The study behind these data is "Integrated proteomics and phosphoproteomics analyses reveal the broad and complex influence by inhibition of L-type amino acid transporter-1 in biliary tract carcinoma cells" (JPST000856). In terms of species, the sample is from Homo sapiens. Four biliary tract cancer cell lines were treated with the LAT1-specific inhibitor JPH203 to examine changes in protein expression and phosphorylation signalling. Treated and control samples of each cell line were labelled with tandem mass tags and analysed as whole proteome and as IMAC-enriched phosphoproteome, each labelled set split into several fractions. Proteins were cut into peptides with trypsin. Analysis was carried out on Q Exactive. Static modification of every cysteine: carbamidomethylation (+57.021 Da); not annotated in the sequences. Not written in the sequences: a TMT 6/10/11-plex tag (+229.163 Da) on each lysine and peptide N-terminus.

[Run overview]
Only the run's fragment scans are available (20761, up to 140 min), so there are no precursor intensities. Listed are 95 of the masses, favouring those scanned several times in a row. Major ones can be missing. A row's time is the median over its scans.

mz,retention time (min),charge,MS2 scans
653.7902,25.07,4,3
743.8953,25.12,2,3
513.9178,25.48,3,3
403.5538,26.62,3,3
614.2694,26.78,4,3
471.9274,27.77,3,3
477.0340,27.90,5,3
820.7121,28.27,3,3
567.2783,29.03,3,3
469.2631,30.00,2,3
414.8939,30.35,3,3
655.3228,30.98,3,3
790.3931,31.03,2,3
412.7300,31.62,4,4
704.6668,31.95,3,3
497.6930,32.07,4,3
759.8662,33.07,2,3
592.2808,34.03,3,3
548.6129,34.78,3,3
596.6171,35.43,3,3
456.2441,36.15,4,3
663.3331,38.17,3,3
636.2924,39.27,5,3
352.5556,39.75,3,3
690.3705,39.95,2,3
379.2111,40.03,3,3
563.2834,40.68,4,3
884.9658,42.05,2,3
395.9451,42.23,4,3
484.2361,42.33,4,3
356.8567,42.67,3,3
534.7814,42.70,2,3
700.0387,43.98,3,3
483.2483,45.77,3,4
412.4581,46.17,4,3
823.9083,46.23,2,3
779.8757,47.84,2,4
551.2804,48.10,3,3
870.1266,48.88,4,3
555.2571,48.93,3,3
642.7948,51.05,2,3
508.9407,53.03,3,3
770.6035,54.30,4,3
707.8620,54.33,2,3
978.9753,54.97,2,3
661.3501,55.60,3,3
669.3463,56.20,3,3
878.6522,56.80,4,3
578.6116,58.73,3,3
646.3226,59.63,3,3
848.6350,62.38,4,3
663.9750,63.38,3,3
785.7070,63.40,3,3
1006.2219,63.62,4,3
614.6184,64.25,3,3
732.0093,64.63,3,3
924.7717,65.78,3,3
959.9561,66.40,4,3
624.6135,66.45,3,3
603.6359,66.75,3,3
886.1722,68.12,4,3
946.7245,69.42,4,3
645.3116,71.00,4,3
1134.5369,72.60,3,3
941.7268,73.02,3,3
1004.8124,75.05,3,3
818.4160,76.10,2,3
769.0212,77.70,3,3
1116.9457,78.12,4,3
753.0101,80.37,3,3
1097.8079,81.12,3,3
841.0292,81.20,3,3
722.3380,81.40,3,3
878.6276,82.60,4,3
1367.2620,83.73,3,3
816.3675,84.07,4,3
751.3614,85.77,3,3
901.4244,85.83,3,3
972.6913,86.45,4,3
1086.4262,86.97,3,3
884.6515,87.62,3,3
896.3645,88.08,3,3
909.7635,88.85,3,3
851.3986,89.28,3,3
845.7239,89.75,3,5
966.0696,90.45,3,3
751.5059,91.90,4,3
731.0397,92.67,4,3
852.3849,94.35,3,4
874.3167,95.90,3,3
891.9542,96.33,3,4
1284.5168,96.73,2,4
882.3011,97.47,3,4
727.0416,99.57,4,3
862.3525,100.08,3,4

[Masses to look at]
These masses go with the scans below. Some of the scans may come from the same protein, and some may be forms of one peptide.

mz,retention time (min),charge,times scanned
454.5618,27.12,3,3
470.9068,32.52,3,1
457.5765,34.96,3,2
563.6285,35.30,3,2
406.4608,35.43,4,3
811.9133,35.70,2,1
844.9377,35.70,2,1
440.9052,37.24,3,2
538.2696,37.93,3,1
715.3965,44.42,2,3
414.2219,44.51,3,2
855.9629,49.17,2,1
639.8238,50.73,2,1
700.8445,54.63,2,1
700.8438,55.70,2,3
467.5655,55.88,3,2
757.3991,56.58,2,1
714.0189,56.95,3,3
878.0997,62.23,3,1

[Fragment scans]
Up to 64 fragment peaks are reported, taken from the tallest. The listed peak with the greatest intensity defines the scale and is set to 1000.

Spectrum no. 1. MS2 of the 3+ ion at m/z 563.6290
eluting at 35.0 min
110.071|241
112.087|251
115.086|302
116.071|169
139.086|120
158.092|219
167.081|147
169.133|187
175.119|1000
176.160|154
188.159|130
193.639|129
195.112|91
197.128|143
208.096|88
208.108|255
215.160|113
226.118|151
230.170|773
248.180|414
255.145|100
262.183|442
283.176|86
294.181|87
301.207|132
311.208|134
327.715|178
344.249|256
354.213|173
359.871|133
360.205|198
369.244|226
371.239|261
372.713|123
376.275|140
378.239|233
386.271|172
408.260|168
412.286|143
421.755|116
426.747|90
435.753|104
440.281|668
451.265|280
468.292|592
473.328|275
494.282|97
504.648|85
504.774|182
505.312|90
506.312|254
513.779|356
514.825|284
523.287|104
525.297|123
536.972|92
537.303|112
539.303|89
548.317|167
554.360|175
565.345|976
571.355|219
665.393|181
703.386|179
Assignments:
m/z 175.119: y1 +R
m/z 371.239: y3 +PV
m/z 468.292: y4 +P
m/z 565.345: y5 +P
m/z 283.176: y5^2+
m/z 386.271: b1 +R
m/z 193.639: b1^2+
m/z 554.360: b3 +AP
m/z 435.753: b6^2+ +QTS
m/z 158.092: y1-NH3
m/z 354.213: y3-NH3
m/z 451.265: y4-NH3
m/z 548.317: y5-NH3
m/z 440.281: b2-NH3
m/z 665.393: b4-NH3
m/z 426.747: b6-H2O^2+
m/z 513.779: b8-H3PO4^2+
m/z 294.181: internal PPV
m/z 112.087: R-NH3 immonium
m/z 230.170: whole tag
What it could be:
1. RAPQTSSS[Phospho]PPPVR	70%
2. RAPQTS[Phospho]SSPPPVR	10%
3. RAPQTSS[Phospho]SPPPVR	10%
Same sequence; the site is what is uncertain.
Protein: Serine/arginine repetitive matrix protein 1 (SRRM1, Q8IYB3)

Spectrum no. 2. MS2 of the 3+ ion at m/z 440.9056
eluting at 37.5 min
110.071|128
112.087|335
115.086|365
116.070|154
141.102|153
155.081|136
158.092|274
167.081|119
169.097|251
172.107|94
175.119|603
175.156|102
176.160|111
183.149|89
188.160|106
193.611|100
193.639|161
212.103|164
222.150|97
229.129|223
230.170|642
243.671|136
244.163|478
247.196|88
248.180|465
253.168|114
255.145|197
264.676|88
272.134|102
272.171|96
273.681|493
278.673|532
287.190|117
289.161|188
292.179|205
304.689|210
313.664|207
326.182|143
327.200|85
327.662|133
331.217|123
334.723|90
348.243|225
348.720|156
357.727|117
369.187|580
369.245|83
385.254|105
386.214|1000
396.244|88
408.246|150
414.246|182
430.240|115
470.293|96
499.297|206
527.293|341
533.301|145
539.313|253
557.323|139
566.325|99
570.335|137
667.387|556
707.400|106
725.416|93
Assignments:
m/z 175.119: y1 +R
m/z 289.161: y3 +GG
m/z 386.214: y4 +P
m/z 193.611: y4^2+
m/z 499.297: y5 +L
m/z 570.335: y6 +A
m/z 667.387: y7 +P
m/z 331.217: b1 +T
m/z 244.163: b2^2+ +R
m/z 327.662: b3^2+ +S[Phospho]
m/z 158.092: y1-NH3
m/z 272.134: y3-NH3
m/z 369.187: y4-NH3
m/z 470.293: b2-NH3
m/z 278.673: b3-H3PO4^2+
m/z 327.200: b4-H3PO4^2+
m/z 408.246: p-H3PO4^3+
m/z 212.103: internal PGG
m/z 112.087: R-NH3 immonium
m/z 230.170: whole tag
What it could be:
1. TRS[Phospho]PALPGGR	99%
Protein: Pyrin (MEFV, O15553)

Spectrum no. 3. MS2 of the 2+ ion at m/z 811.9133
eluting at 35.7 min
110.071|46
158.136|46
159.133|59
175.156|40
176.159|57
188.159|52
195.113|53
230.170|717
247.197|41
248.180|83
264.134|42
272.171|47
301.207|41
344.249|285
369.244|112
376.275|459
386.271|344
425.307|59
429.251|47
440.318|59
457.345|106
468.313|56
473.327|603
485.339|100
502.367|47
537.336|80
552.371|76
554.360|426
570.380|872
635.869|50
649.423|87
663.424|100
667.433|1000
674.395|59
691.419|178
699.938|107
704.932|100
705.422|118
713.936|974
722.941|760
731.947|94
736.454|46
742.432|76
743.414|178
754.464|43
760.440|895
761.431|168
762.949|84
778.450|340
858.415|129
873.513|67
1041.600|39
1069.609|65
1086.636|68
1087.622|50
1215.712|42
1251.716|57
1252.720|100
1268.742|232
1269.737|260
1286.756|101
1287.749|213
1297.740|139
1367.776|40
Assignments:
m/z 376.275: y1 +K
m/z 473.327: y2 +P
m/z 570.380: y3 +P
m/z 667.433: y4 +P
m/z 386.271: b1 +R
m/z 485.339: b2 +V
m/z 552.371: y3-H2O
m/z 649.423: y4-H2O
m/z 736.454: y5-H3PO4
m/z 873.513: y6-H3PO4
m/z 468.313: b2-NH3
m/z 554.360: b3-H3PO4
m/z 691.419: b4-H3PO4
m/z 858.415: b5-H3PO4
m/z 457.345: a2
m/z 110.071: H immonium
m/z 230.170: whole tag
What it could be:
1. RVS[Phospho]HS[Phospho]PPPK	99%
Protein: Serine/arginine repetitive matrix protein 1 (SRRM1, Q8IYB3)

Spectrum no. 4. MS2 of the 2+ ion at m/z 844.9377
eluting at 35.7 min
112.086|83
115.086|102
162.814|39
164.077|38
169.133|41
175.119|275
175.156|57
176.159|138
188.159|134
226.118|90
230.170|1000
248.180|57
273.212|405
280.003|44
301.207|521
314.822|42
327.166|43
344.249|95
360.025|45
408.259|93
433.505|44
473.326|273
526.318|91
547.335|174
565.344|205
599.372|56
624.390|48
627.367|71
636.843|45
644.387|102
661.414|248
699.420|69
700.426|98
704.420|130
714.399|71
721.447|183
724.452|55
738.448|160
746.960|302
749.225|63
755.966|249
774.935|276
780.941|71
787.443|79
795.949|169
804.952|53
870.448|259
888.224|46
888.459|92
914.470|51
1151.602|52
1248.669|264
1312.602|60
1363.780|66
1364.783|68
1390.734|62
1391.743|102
Assignments:
m/z 175.119: y1 +R
m/z 624.390: y5
m/z 721.447: y6 +P
m/z 301.207: b1 +A
m/z 526.318: b3 +PQ
m/z 627.367: b4 +T
m/z 714.399: b5 +S
m/z 704.420: y6-NH3
m/z 870.448: b7-H3PO4
m/z 273.212: a1
m/z 599.372: a4
m/z 795.949: p-H3PO4^2+
m/z 327.166: internal PQT
m/z 547.335: internal PPPVR
m/z 112.086: R-NH3 immonium
m/z 230.170: whole tag
What it could be:
1. APQTSSS[Phospho]PPPVRR	90%
2. APQTSS[Phospho]SPPPVRR	5%
Same sequence; the site is what is uncertain.
Protein: Serine/arginine repetitive matrix protein 1 (SRRM1, Q8IYB3)

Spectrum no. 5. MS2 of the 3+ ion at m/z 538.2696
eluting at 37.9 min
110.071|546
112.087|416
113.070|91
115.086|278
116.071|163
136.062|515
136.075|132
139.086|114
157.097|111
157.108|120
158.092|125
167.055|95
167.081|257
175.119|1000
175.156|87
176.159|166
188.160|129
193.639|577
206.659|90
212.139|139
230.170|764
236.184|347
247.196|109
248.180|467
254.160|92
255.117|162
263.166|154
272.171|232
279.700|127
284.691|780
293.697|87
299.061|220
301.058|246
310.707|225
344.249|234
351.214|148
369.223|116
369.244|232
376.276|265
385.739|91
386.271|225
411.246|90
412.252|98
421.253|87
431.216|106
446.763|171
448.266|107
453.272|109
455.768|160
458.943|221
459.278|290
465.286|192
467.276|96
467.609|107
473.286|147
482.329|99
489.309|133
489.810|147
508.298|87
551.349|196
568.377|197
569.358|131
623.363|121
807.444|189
Assignments:
m/z 175.119: y1 +R
m/z 263.166: y4^2+ +PPR
m/z 386.271: b1 +R
m/z 193.639: b1^2+
m/z 157.108: y1-H2O
m/z 158.092: y1-NH3
m/z 411.246: y3-NH3
m/z 508.298: y4-NH3
m/z 482.329: b2-NH3
m/z 568.377: b3-H3PO4
m/z 284.691: b3-H3PO4^2+
m/z 412.252: b6-H3PO4^2+
m/z 351.214: internal PPR
m/z 112.087: R-NH3 immonium
m/z 230.170: whole tag
What it could be:
1. RLS[Phospho]PSAS[Phospho]PPRR	65%
2. RLS[Phospho]PS[Phospho]ASPPRR	15%
3. RLSPS[Phospho]AS[Phospho]PPRR	15%
Same sequence; the site is what is uncertain.
Protein: Serine/arginine repetitive matrix protein 1 (SRRM1, Q8IYB3)

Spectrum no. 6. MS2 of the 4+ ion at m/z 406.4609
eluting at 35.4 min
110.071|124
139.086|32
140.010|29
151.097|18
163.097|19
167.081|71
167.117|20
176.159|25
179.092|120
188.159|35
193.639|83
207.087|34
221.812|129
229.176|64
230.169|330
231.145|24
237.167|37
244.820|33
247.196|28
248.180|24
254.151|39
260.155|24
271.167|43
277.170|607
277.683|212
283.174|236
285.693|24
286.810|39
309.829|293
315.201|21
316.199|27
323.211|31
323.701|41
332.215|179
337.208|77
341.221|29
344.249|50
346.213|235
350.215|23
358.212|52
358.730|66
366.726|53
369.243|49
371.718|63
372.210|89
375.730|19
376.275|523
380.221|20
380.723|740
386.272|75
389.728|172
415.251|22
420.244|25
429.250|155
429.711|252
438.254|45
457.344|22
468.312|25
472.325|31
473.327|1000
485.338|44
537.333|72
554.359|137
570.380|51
The same neutral mass as scan 3, in a different charge state and at about the same time. The peaks in common include scan 3's b1, b2, y1, y2 and y3.
Assignments:
m/z 376.275: y1 +K
m/z 473.327: y2 +P
m/z 237.167: y2^2+
m/z 570.380: y3 +P
m/z 285.693: y3^2+
m/z 386.272: b1 +R
m/z 193.639: b1^2+
m/z 485.338: b2 +V
m/z 468.312: b2-NH3
m/z 554.359: b3-H3PO4
m/z 277.683: b3-H3PO4^2+
m/z 346.213: b4-H3PO4^2+
m/z 429.711: b5-H3PO4^2+
m/z 457.344: a2
m/z 110.071: H immonium
m/z 230.169: whole tag
What it could be:
1. RVS[Phospho]HS[Phospho]PPPK	99%
Protein: Serine/arginine repetitive matrix protein 1 (SRRM1, Q8IYB3)

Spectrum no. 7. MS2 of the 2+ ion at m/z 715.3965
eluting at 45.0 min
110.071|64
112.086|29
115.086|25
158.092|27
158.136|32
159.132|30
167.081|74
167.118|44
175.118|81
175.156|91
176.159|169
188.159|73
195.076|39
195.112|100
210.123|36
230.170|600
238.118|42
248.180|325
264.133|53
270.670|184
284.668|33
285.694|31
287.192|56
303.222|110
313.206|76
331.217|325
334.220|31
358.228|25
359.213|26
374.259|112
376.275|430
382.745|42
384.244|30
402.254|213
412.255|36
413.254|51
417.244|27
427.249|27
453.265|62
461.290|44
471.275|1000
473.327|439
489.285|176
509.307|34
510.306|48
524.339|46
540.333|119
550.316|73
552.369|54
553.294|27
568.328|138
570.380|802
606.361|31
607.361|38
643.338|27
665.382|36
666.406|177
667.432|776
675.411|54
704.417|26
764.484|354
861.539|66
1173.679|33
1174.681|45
Assignments:
m/z 376.275: y1 +K
m/z 473.327: y2 +P
m/z 570.380: y3 +P
m/z 667.432: y4 +P
m/z 334.220: y4^2+
m/z 764.484: y5 +P
m/z 382.745: y5^2+
m/z 861.539: y6 +P
m/z 331.217: b1 +T
m/z 402.254: b2 +A
m/z 552.369: y3-H2O
m/z 384.244: b2-H2O
m/z 471.275: b3-H3PO4
m/z 568.328: b4-H3PO4
m/z 665.382: b5-H3PO4
m/z 303.222: a1
m/z 374.259: a2
m/z 666.406: p-H3PO4^2+
m/z 167.118: internal PP-CO
m/z 195.112: internal PP
m/z 230.170: whole tag
What it could be:
1. TAS[Phospho]PPPPPK	99%
Protein: Serine/arginine repetitive matrix protein 1 (SRRM1, Q8IYB3)

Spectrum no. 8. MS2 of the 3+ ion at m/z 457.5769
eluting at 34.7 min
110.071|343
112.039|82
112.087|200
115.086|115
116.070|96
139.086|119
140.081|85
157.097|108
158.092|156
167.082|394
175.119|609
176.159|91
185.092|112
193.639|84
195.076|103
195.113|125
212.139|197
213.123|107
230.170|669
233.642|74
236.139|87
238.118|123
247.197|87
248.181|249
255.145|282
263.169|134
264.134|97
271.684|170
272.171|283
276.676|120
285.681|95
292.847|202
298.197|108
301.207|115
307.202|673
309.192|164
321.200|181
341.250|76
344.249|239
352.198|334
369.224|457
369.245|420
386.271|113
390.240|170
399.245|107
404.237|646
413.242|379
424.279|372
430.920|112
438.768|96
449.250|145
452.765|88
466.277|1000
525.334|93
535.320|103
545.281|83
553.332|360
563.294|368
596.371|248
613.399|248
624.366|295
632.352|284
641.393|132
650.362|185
Assignments:
m/z 175.119: y1 +R
m/z 272.171: y2 +P
m/z 369.224: y3 +P
m/z 466.277: y4 +P
m/z 233.642: y4^2+
m/z 386.271: b1 +R
m/z 193.639: b1^2+
m/z 158.092: y1-NH3
m/z 255.145: y2-NH3
m/z 352.198: y3-NH3
m/z 449.250: y4-NH3
m/z 276.676: b3-H3PO4^2+
m/z 404.237: b6-H3PO4^2+
m/z 452.765: b7-H3PO4^2+
m/z 112.087: R-NH3 immonium
m/z 230.170: whole tag
What it could be:
1. RS[Phospho]PSPAPPPR	70%
2. RSPS[Phospho]PAPPPR	30%
Same sequence; the site is what is uncertain.
Protein: Serine/arginine repetitive matrix protein 1 (SRRM1, Q8IYB3)

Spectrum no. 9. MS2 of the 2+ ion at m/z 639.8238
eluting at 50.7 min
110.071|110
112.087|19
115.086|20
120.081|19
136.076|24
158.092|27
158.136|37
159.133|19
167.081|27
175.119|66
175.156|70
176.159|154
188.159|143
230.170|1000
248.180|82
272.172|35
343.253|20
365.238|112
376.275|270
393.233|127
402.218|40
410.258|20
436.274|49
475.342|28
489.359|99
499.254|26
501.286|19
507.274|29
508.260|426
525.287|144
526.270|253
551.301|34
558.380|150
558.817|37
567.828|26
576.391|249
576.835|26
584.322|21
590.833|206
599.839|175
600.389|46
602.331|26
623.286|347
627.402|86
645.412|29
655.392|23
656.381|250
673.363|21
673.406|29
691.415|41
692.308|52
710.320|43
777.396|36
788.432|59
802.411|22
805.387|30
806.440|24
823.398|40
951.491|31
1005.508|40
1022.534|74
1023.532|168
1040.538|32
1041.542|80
Assignments: no assignments
What it could be: unknown

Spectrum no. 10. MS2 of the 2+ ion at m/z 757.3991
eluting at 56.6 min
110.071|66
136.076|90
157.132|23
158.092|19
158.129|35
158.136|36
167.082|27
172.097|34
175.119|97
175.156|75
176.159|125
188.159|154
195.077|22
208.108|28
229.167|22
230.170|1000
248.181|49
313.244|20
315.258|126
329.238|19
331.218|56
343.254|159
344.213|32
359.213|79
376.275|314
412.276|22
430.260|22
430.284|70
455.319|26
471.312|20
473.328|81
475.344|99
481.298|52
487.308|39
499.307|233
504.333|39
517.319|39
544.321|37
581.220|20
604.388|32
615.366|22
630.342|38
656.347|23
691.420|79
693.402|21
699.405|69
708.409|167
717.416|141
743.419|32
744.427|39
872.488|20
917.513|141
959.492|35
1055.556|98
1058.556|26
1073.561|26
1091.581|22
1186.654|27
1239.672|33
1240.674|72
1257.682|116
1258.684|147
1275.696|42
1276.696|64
Assignments:
m/z 376.275: y1 +K
m/z 475.344: y2 +V
m/z 604.388: y3 +E
m/z 691.420: y4 +S
m/z 917.513: y6 +PE
m/z 343.254: b1 +L
m/z 430.284: b2 +S
m/z 1073.561: y8-H3PO4
m/z 412.276: b2-H2O
m/z 499.307: b3-H3PO4
m/z 315.258: a1
m/z 708.409: p-H3PO4^2+
m/z 230.170: whole tag
What it could be:
1. LSS[Phospho]PESEVK	98%
Protein: BAH and coiled-coil domain-containing protein 1 (BAHCC1, Q9P281)

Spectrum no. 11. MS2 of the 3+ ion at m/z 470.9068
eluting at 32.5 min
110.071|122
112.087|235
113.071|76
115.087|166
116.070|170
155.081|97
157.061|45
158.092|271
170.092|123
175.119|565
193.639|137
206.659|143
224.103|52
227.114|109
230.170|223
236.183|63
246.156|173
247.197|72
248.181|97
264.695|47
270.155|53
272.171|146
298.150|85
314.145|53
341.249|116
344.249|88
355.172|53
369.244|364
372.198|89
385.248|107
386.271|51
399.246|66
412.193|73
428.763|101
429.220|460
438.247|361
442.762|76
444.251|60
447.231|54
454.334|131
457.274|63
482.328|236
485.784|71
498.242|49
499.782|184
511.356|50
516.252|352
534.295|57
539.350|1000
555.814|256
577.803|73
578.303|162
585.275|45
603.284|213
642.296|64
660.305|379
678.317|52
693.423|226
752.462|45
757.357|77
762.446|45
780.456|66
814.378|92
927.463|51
Assignments:
m/z 175.119: y1 +R
m/z 246.156: y2 +A
m/z 386.271: b1 +R
m/z 193.639: b1^2+
m/z 399.246: b6^2+
m/z 442.762: b7^2+ +S
m/z 499.782: b9^2+ +GG
m/z 158.092: y1-NH3
m/z 372.198: y4-H3PO4
m/z 429.220: y5-H3PO4
m/z 516.252: y6-H3PO4
m/z 603.284: y7-H3PO4
m/z 660.305: y8-H3PO4
m/z 757.357: y9-H3PO4
m/z 814.378: y10-H3PO4
m/z 927.463: y11-H3PO4
m/z 482.328: b2-NH3
m/z 539.350: b3-NH3
m/z 693.423: b5-NH3
m/z 780.456: b6-NH3
m/z 534.295: b10-H3PO4^2+
m/z 438.247: p-H3PO4^3+
m/z 155.081: internal GP
m/z 112.087: R-NH3 immonium
m/z 230.170: whole tag
What it could be:
1. RLGPGSSGGS[Phospho]AR	90%
2. RLGPGSS[Phospho]GGSAR	5%
Same sequence; the site is what is uncertain.
Protein: Transmembrane protein 11, mitochondrial (TMEM11, P17152)

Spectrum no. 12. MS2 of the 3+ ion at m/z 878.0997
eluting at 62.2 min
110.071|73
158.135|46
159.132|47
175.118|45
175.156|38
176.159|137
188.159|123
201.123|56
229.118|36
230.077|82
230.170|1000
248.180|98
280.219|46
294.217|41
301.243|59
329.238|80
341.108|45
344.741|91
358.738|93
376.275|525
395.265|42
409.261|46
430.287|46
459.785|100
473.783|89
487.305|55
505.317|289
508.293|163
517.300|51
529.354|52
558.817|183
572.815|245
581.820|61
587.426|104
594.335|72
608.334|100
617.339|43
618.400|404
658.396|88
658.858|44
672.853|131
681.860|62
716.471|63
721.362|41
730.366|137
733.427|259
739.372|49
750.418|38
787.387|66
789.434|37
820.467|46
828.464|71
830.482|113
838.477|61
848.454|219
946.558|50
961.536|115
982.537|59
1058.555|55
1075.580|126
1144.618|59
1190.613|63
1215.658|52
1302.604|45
Assignments:
m/z 376.275: y1 +K
m/z 505.317: y2 +E
m/z 618.400: y3 +L
m/z 733.427: y4 +D
m/z 848.454: y5 +D
m/z 961.536: y6 +L
m/z 1075.580: y7 +N
m/z 1190.613: y8 +D
m/z 587.426: b1 +K
m/z 294.217: b1^2+
m/z 716.471: b2 +E
m/z 358.738: b2^2+
m/z 409.261: b3^2+ +T
m/z 946.558: b4 +E
m/z 473.783: b4^2+
m/z 487.305: y2-H2O
m/z 1058.555: y7-NH3
m/z 508.293: b5-H3PO4^2+
m/z 1144.618: b6-H3PO4
m/z 572.815: b6-H3PO4^2+
m/z 1215.658: b7-H3PO4
m/z 608.334: b7-H3PO4^2+
m/z 672.853: b8-H3PO4^2+
m/z 730.366: b9-H3PO4^2+
m/z 787.387: b10-H3PO4^2+
m/z 201.123: internal LD-CO
m/z 229.118: internal LD
m/z 230.077: internal DN
m/z 230.170: whole tag
What it could be:
1. KETES[Phospho]EAEDNLDDLEK	99%
Protein: Serine/arginine repetitive matrix protein 1 (SRRM1, Q8IYB3)

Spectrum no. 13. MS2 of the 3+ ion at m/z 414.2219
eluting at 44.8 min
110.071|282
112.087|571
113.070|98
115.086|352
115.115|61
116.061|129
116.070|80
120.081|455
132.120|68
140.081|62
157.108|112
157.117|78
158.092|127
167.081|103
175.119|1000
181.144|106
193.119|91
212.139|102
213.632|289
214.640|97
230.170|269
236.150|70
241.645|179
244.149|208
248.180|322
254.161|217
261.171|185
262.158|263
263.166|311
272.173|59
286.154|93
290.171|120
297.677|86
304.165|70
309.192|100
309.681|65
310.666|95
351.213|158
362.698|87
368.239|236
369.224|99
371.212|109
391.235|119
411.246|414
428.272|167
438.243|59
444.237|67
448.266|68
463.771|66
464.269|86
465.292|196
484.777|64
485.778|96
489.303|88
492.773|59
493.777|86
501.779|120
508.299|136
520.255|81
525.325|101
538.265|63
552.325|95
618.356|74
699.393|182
Assignments: no assignments
What it could be: no confident match

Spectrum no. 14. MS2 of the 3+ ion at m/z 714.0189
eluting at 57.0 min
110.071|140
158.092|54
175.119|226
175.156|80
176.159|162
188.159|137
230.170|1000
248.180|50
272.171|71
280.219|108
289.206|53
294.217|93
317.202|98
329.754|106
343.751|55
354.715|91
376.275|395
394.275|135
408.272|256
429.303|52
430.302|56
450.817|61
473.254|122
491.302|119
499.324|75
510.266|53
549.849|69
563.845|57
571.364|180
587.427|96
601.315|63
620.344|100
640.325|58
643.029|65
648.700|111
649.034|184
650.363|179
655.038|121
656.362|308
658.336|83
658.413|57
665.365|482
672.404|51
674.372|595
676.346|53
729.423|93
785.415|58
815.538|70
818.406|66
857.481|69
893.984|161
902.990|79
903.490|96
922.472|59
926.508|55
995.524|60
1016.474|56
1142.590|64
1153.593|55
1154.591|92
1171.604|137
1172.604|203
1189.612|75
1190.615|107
Assignments:
m/z 376.275: y1 +K
m/z 491.302: y2 +D
m/z 620.344: y3 +E
m/z 587.427: b1 +K
m/z 294.217: b1^2+
m/z 343.751: b2^2+ +V
m/z 815.538: b3 +E
m/z 408.272: b3^2+
m/z 818.406: y5-H3PO4
m/z 499.324: b5-H3PO4^2+
m/z 563.845: b6-H3PO4^2+
m/z 230.170: whole tag
What it could be:
1. KVELS[Phospho]ES[Phospho]EEDK	99%
Protein: Serine/arginine repetitive matrix protein 1 (SRRM1, Q8IYB3)

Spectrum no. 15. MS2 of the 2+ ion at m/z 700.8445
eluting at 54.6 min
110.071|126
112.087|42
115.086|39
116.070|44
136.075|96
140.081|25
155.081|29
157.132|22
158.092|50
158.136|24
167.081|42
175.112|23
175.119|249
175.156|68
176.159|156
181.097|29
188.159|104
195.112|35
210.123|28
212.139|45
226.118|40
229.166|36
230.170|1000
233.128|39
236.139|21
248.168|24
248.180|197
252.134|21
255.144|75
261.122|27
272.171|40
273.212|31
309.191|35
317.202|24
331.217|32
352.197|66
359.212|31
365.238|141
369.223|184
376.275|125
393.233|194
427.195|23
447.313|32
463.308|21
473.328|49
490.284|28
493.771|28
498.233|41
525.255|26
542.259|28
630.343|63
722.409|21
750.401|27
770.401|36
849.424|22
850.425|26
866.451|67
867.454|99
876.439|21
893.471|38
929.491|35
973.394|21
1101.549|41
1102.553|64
Assignments:
m/z 175.119: y1 +R
m/z 272.171: y2 +P
m/z 369.223: y3 +P
m/z 393.233: b1 +Y
m/z 490.284: b2 +P
m/z 750.401: b4 +PY
m/z 158.092: y1-NH3
m/z 255.144: y2-NH3
m/z 352.197: y3-NH3
m/z 365.238: a1
m/z 722.409: a4
m/z 112.087: R-NH3 immonium
m/z 136.075: Y immonium
m/z 230.170: whole tag
What it could be:
1. YPPYTT[Phospho]PPR	80%
2. YPPYT[Phospho]TPPR	15%
Same sequence; the site is what is uncertain.
Protein: Kinesin-like protein KIF1C (KIF1C, O43896)

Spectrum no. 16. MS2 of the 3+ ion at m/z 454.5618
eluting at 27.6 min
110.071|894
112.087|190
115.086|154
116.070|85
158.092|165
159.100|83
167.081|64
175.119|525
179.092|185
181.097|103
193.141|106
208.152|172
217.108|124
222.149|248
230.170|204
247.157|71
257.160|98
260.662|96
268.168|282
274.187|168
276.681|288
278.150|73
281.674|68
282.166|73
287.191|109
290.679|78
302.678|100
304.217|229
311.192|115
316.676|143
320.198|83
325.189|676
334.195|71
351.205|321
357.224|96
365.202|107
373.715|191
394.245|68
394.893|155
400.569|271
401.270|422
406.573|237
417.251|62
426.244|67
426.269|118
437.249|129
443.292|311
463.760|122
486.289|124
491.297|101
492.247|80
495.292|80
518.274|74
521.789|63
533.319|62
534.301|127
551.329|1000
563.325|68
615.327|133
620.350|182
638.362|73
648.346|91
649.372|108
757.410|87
Assignments:
m/z 175.119: y1 +R
m/z 274.187: y2 +V
m/z 518.274: y4 +PM[Oxidation]
m/z 615.327: y5 +P
m/z 287.191: b1 +G
m/z 443.292: b2 +R
m/z 222.149: b2^2+
m/z 290.679: b3^2+ +H
m/z 158.092: y1-NH3
m/z 257.160: y2-NH3
m/z 357.224: y3-CH4SO
m/z 551.329: y5-CH4SO
m/z 426.269: b2-NH3
m/z 563.325: b3-NH3
m/z 281.674: b3-H2O^2+
m/z 282.166: b3-NH3^2+
m/z 649.372: b4-H3PO4
m/z 325.189: b4-H3PO4^2+
m/z 373.715: b5-H3PO4^2+
m/z 110.071: H immonium
m/z 112.087: R-NH3 immonium
m/z 230.170: whole tag
What it could be:
1. GRHS[Phospho]PPM[Oxidation]VR	99%
Protein: Phosphoribosyl pyrophosphate synthase-associated protein 2 (PRPSAP2, O60256)

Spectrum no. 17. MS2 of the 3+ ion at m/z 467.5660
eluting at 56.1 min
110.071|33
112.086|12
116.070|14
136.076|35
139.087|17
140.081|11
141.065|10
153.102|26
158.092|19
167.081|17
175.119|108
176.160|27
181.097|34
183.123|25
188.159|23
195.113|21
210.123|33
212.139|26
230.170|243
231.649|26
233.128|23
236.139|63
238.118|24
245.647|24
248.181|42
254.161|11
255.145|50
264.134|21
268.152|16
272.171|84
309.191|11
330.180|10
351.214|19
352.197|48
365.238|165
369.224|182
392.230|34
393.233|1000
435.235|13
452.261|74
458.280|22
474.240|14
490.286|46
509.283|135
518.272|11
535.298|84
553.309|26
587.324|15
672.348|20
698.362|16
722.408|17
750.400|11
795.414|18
Assignments:
m/z 175.119: y1 +R
m/z 272.171: y2 +P
m/z 369.224: y3 +P
m/z 393.233: b1 +Y
m/z 490.286: b2 +P
m/z 750.400: b4 +PY
m/z 158.092: y1-NH3
m/z 254.161: y2-H2O
m/z 255.145: y2-NH3
m/z 351.214: y3-H2O
m/z 352.197: y3-NH3
m/z 452.261: y4-H3PO4
m/z 553.309: y5-H3PO4
m/z 365.238: a1
m/z 722.408: a4
m/z 195.113: internal PP
m/z 112.086: R-NH3 immonium
m/z 136.076: Y immonium
m/z 230.170: whole tag
What it could be:
1. YPPYTT[Phospho]PPR	95%
Protein: Kinesin-like protein KIF1C (KIF1C, O43896)

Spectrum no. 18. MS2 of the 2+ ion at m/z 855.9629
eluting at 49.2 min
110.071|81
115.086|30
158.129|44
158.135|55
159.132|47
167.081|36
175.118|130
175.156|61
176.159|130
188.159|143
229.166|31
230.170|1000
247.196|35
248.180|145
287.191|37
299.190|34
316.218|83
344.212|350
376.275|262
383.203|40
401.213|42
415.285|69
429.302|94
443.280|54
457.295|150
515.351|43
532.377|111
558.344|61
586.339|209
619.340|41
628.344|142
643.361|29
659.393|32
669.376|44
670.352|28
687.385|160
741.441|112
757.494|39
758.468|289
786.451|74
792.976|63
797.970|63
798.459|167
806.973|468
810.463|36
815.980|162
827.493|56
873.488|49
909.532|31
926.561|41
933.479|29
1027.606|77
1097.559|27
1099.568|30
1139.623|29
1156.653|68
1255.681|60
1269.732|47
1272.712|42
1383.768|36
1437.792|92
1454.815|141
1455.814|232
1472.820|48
Assignments:
m/z 376.275: y1 +K
m/z 532.377: y2 +R
m/z 758.468: y4 +PE
m/z 344.212: b1 +N
m/z 457.295: b2 +L
m/z 586.339: b3 +E
m/z 687.385: b4 +T
m/z 786.451: b5 +V
m/z 515.351: y2-NH3
m/z 741.441: y4-NH3
m/z 827.493: y5-H3PO4
m/z 926.561: y6-H3PO4
m/z 1027.606: y7-H3PO4
m/z 1156.653: y8-H3PO4
m/z 1269.732: y9-H3PO4
m/z 669.376: b4-H2O
m/z 619.340: b9-H3PO4^2+
m/z 316.218: a1
m/z 429.302: a2
m/z 558.344: a3
m/z 659.393: a4
m/z 806.973: p-H3PO4^2+
m/z 383.203: internal PER
m/z 230.170: whole tag
What it could be:
1. NLETVS[Phospho]PERK	99%
Protein: Nuclear protein MDM1 (MDM1, Q8TC05)

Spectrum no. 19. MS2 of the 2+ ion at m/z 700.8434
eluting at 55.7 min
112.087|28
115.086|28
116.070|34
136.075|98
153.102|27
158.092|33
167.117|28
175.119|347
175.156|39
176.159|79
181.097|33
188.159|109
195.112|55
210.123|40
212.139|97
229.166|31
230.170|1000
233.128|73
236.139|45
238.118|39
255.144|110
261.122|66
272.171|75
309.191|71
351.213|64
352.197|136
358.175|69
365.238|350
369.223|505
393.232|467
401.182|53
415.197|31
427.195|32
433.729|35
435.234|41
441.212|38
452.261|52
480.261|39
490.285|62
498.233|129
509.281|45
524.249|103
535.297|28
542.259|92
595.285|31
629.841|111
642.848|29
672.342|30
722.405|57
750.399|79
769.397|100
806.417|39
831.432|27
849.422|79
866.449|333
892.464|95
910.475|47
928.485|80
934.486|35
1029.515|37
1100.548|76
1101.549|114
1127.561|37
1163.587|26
The same neutral mass as scan 17, in a different charge state and at about the same time. Recurring here: scan 17's b1, b2, b4, y1, y2 and y3.
Assignments:
m/z 175.119: y1 +R
m/z 272.171: y2 +P
m/z 369.223: y3 +P
m/z 393.232: b1 +Y
m/z 490.285: b2 +P
m/z 750.399: b4 +PY
m/z 158.092: y1-NH3
m/z 255.144: y2-NH3
m/z 351.213: y3-H2O
m/z 352.197: y3-NH3
m/z 452.261: y4-H3PO4
m/z 910.475: y8-H3PO4
m/z 934.486: b6-H3PO4
m/z 365.238: a1
m/z 722.405: a4
m/z 358.175: internal PPY
m/z 112.087: R-NH3 immonium
m/z 136.075: Y immonium
m/z 230.170: whole tag
What it could be:
1. YPPYTT[Phospho]PPR	98%
Protein: Kinesin-like protein KIF1C (KIF1C, O43896)

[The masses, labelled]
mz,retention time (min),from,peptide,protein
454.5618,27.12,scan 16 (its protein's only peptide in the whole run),GRHS[Phospho]PPM[Oxidation]VR,PRPSAP2 (rests on one peptide)
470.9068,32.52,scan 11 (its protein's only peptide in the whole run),RLGPGSSGGS[Phospho]AR (site uncertain),TMEM11 (rests on one peptide)
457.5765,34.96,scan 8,RS[Phospho]PSPAPPPR (site uncertain),SRRM1
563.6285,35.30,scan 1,RAPQTSSS[Phospho]PPPVR (site uncertain),SRRM1
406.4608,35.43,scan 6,RVS[Phospho]HS[Phospho]PPPK,SRRM1
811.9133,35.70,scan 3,RVS[Phospho]HS[Phospho]PPPK,SRRM1
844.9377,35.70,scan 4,APQTSSS[Phospho]PPPVRR (site uncertain),SRRM1
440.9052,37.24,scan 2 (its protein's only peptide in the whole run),TRS[Phospho]PALPGGR,MEFV (rests on one peptide)
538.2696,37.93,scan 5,RLS[Phospho]PSAS[Phospho]PPRR (site uncertain),SRRM1
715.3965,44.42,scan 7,TAS[Phospho]PPPPPK,SRRM1
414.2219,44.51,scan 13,not assigned,-
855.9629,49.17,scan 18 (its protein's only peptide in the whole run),NLETVS[Phospho]PERK,MDM1 (rests on one peptide)
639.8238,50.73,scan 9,not assigned,-
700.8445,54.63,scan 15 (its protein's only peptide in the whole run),YPPYTT[Phospho]PPR (site uncertain),KIF1C (rests on one peptide)
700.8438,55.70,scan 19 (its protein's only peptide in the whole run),YPPYTT[Phospho]PPR,KIF1C (rests on one peptide)
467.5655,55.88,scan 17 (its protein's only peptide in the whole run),YPPYTT[Phospho]PPR,KIF1C (rests on one peptide)
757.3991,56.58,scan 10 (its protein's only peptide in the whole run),LSS[Phospho]PESEVK,BAHCC1 (rests on one peptide)
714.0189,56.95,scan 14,KVELS[Phospho]ES[Phospho]EEDK,SRRM1
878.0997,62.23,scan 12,KETES[Phospho]EAEDNLDDLEK,SRRM1

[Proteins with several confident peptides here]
- Scans 1, 3, 4, 5, 6, 7, 8, 12 and 14: 8 peptides of Serine/arginine repetitive matrix protein 1 (SRRM1, Q8IYB3). These scans cover residues 387-397, 459-469, 559-568, 614-622, 634-642, 689-702 and 870-885 of its 904 residues.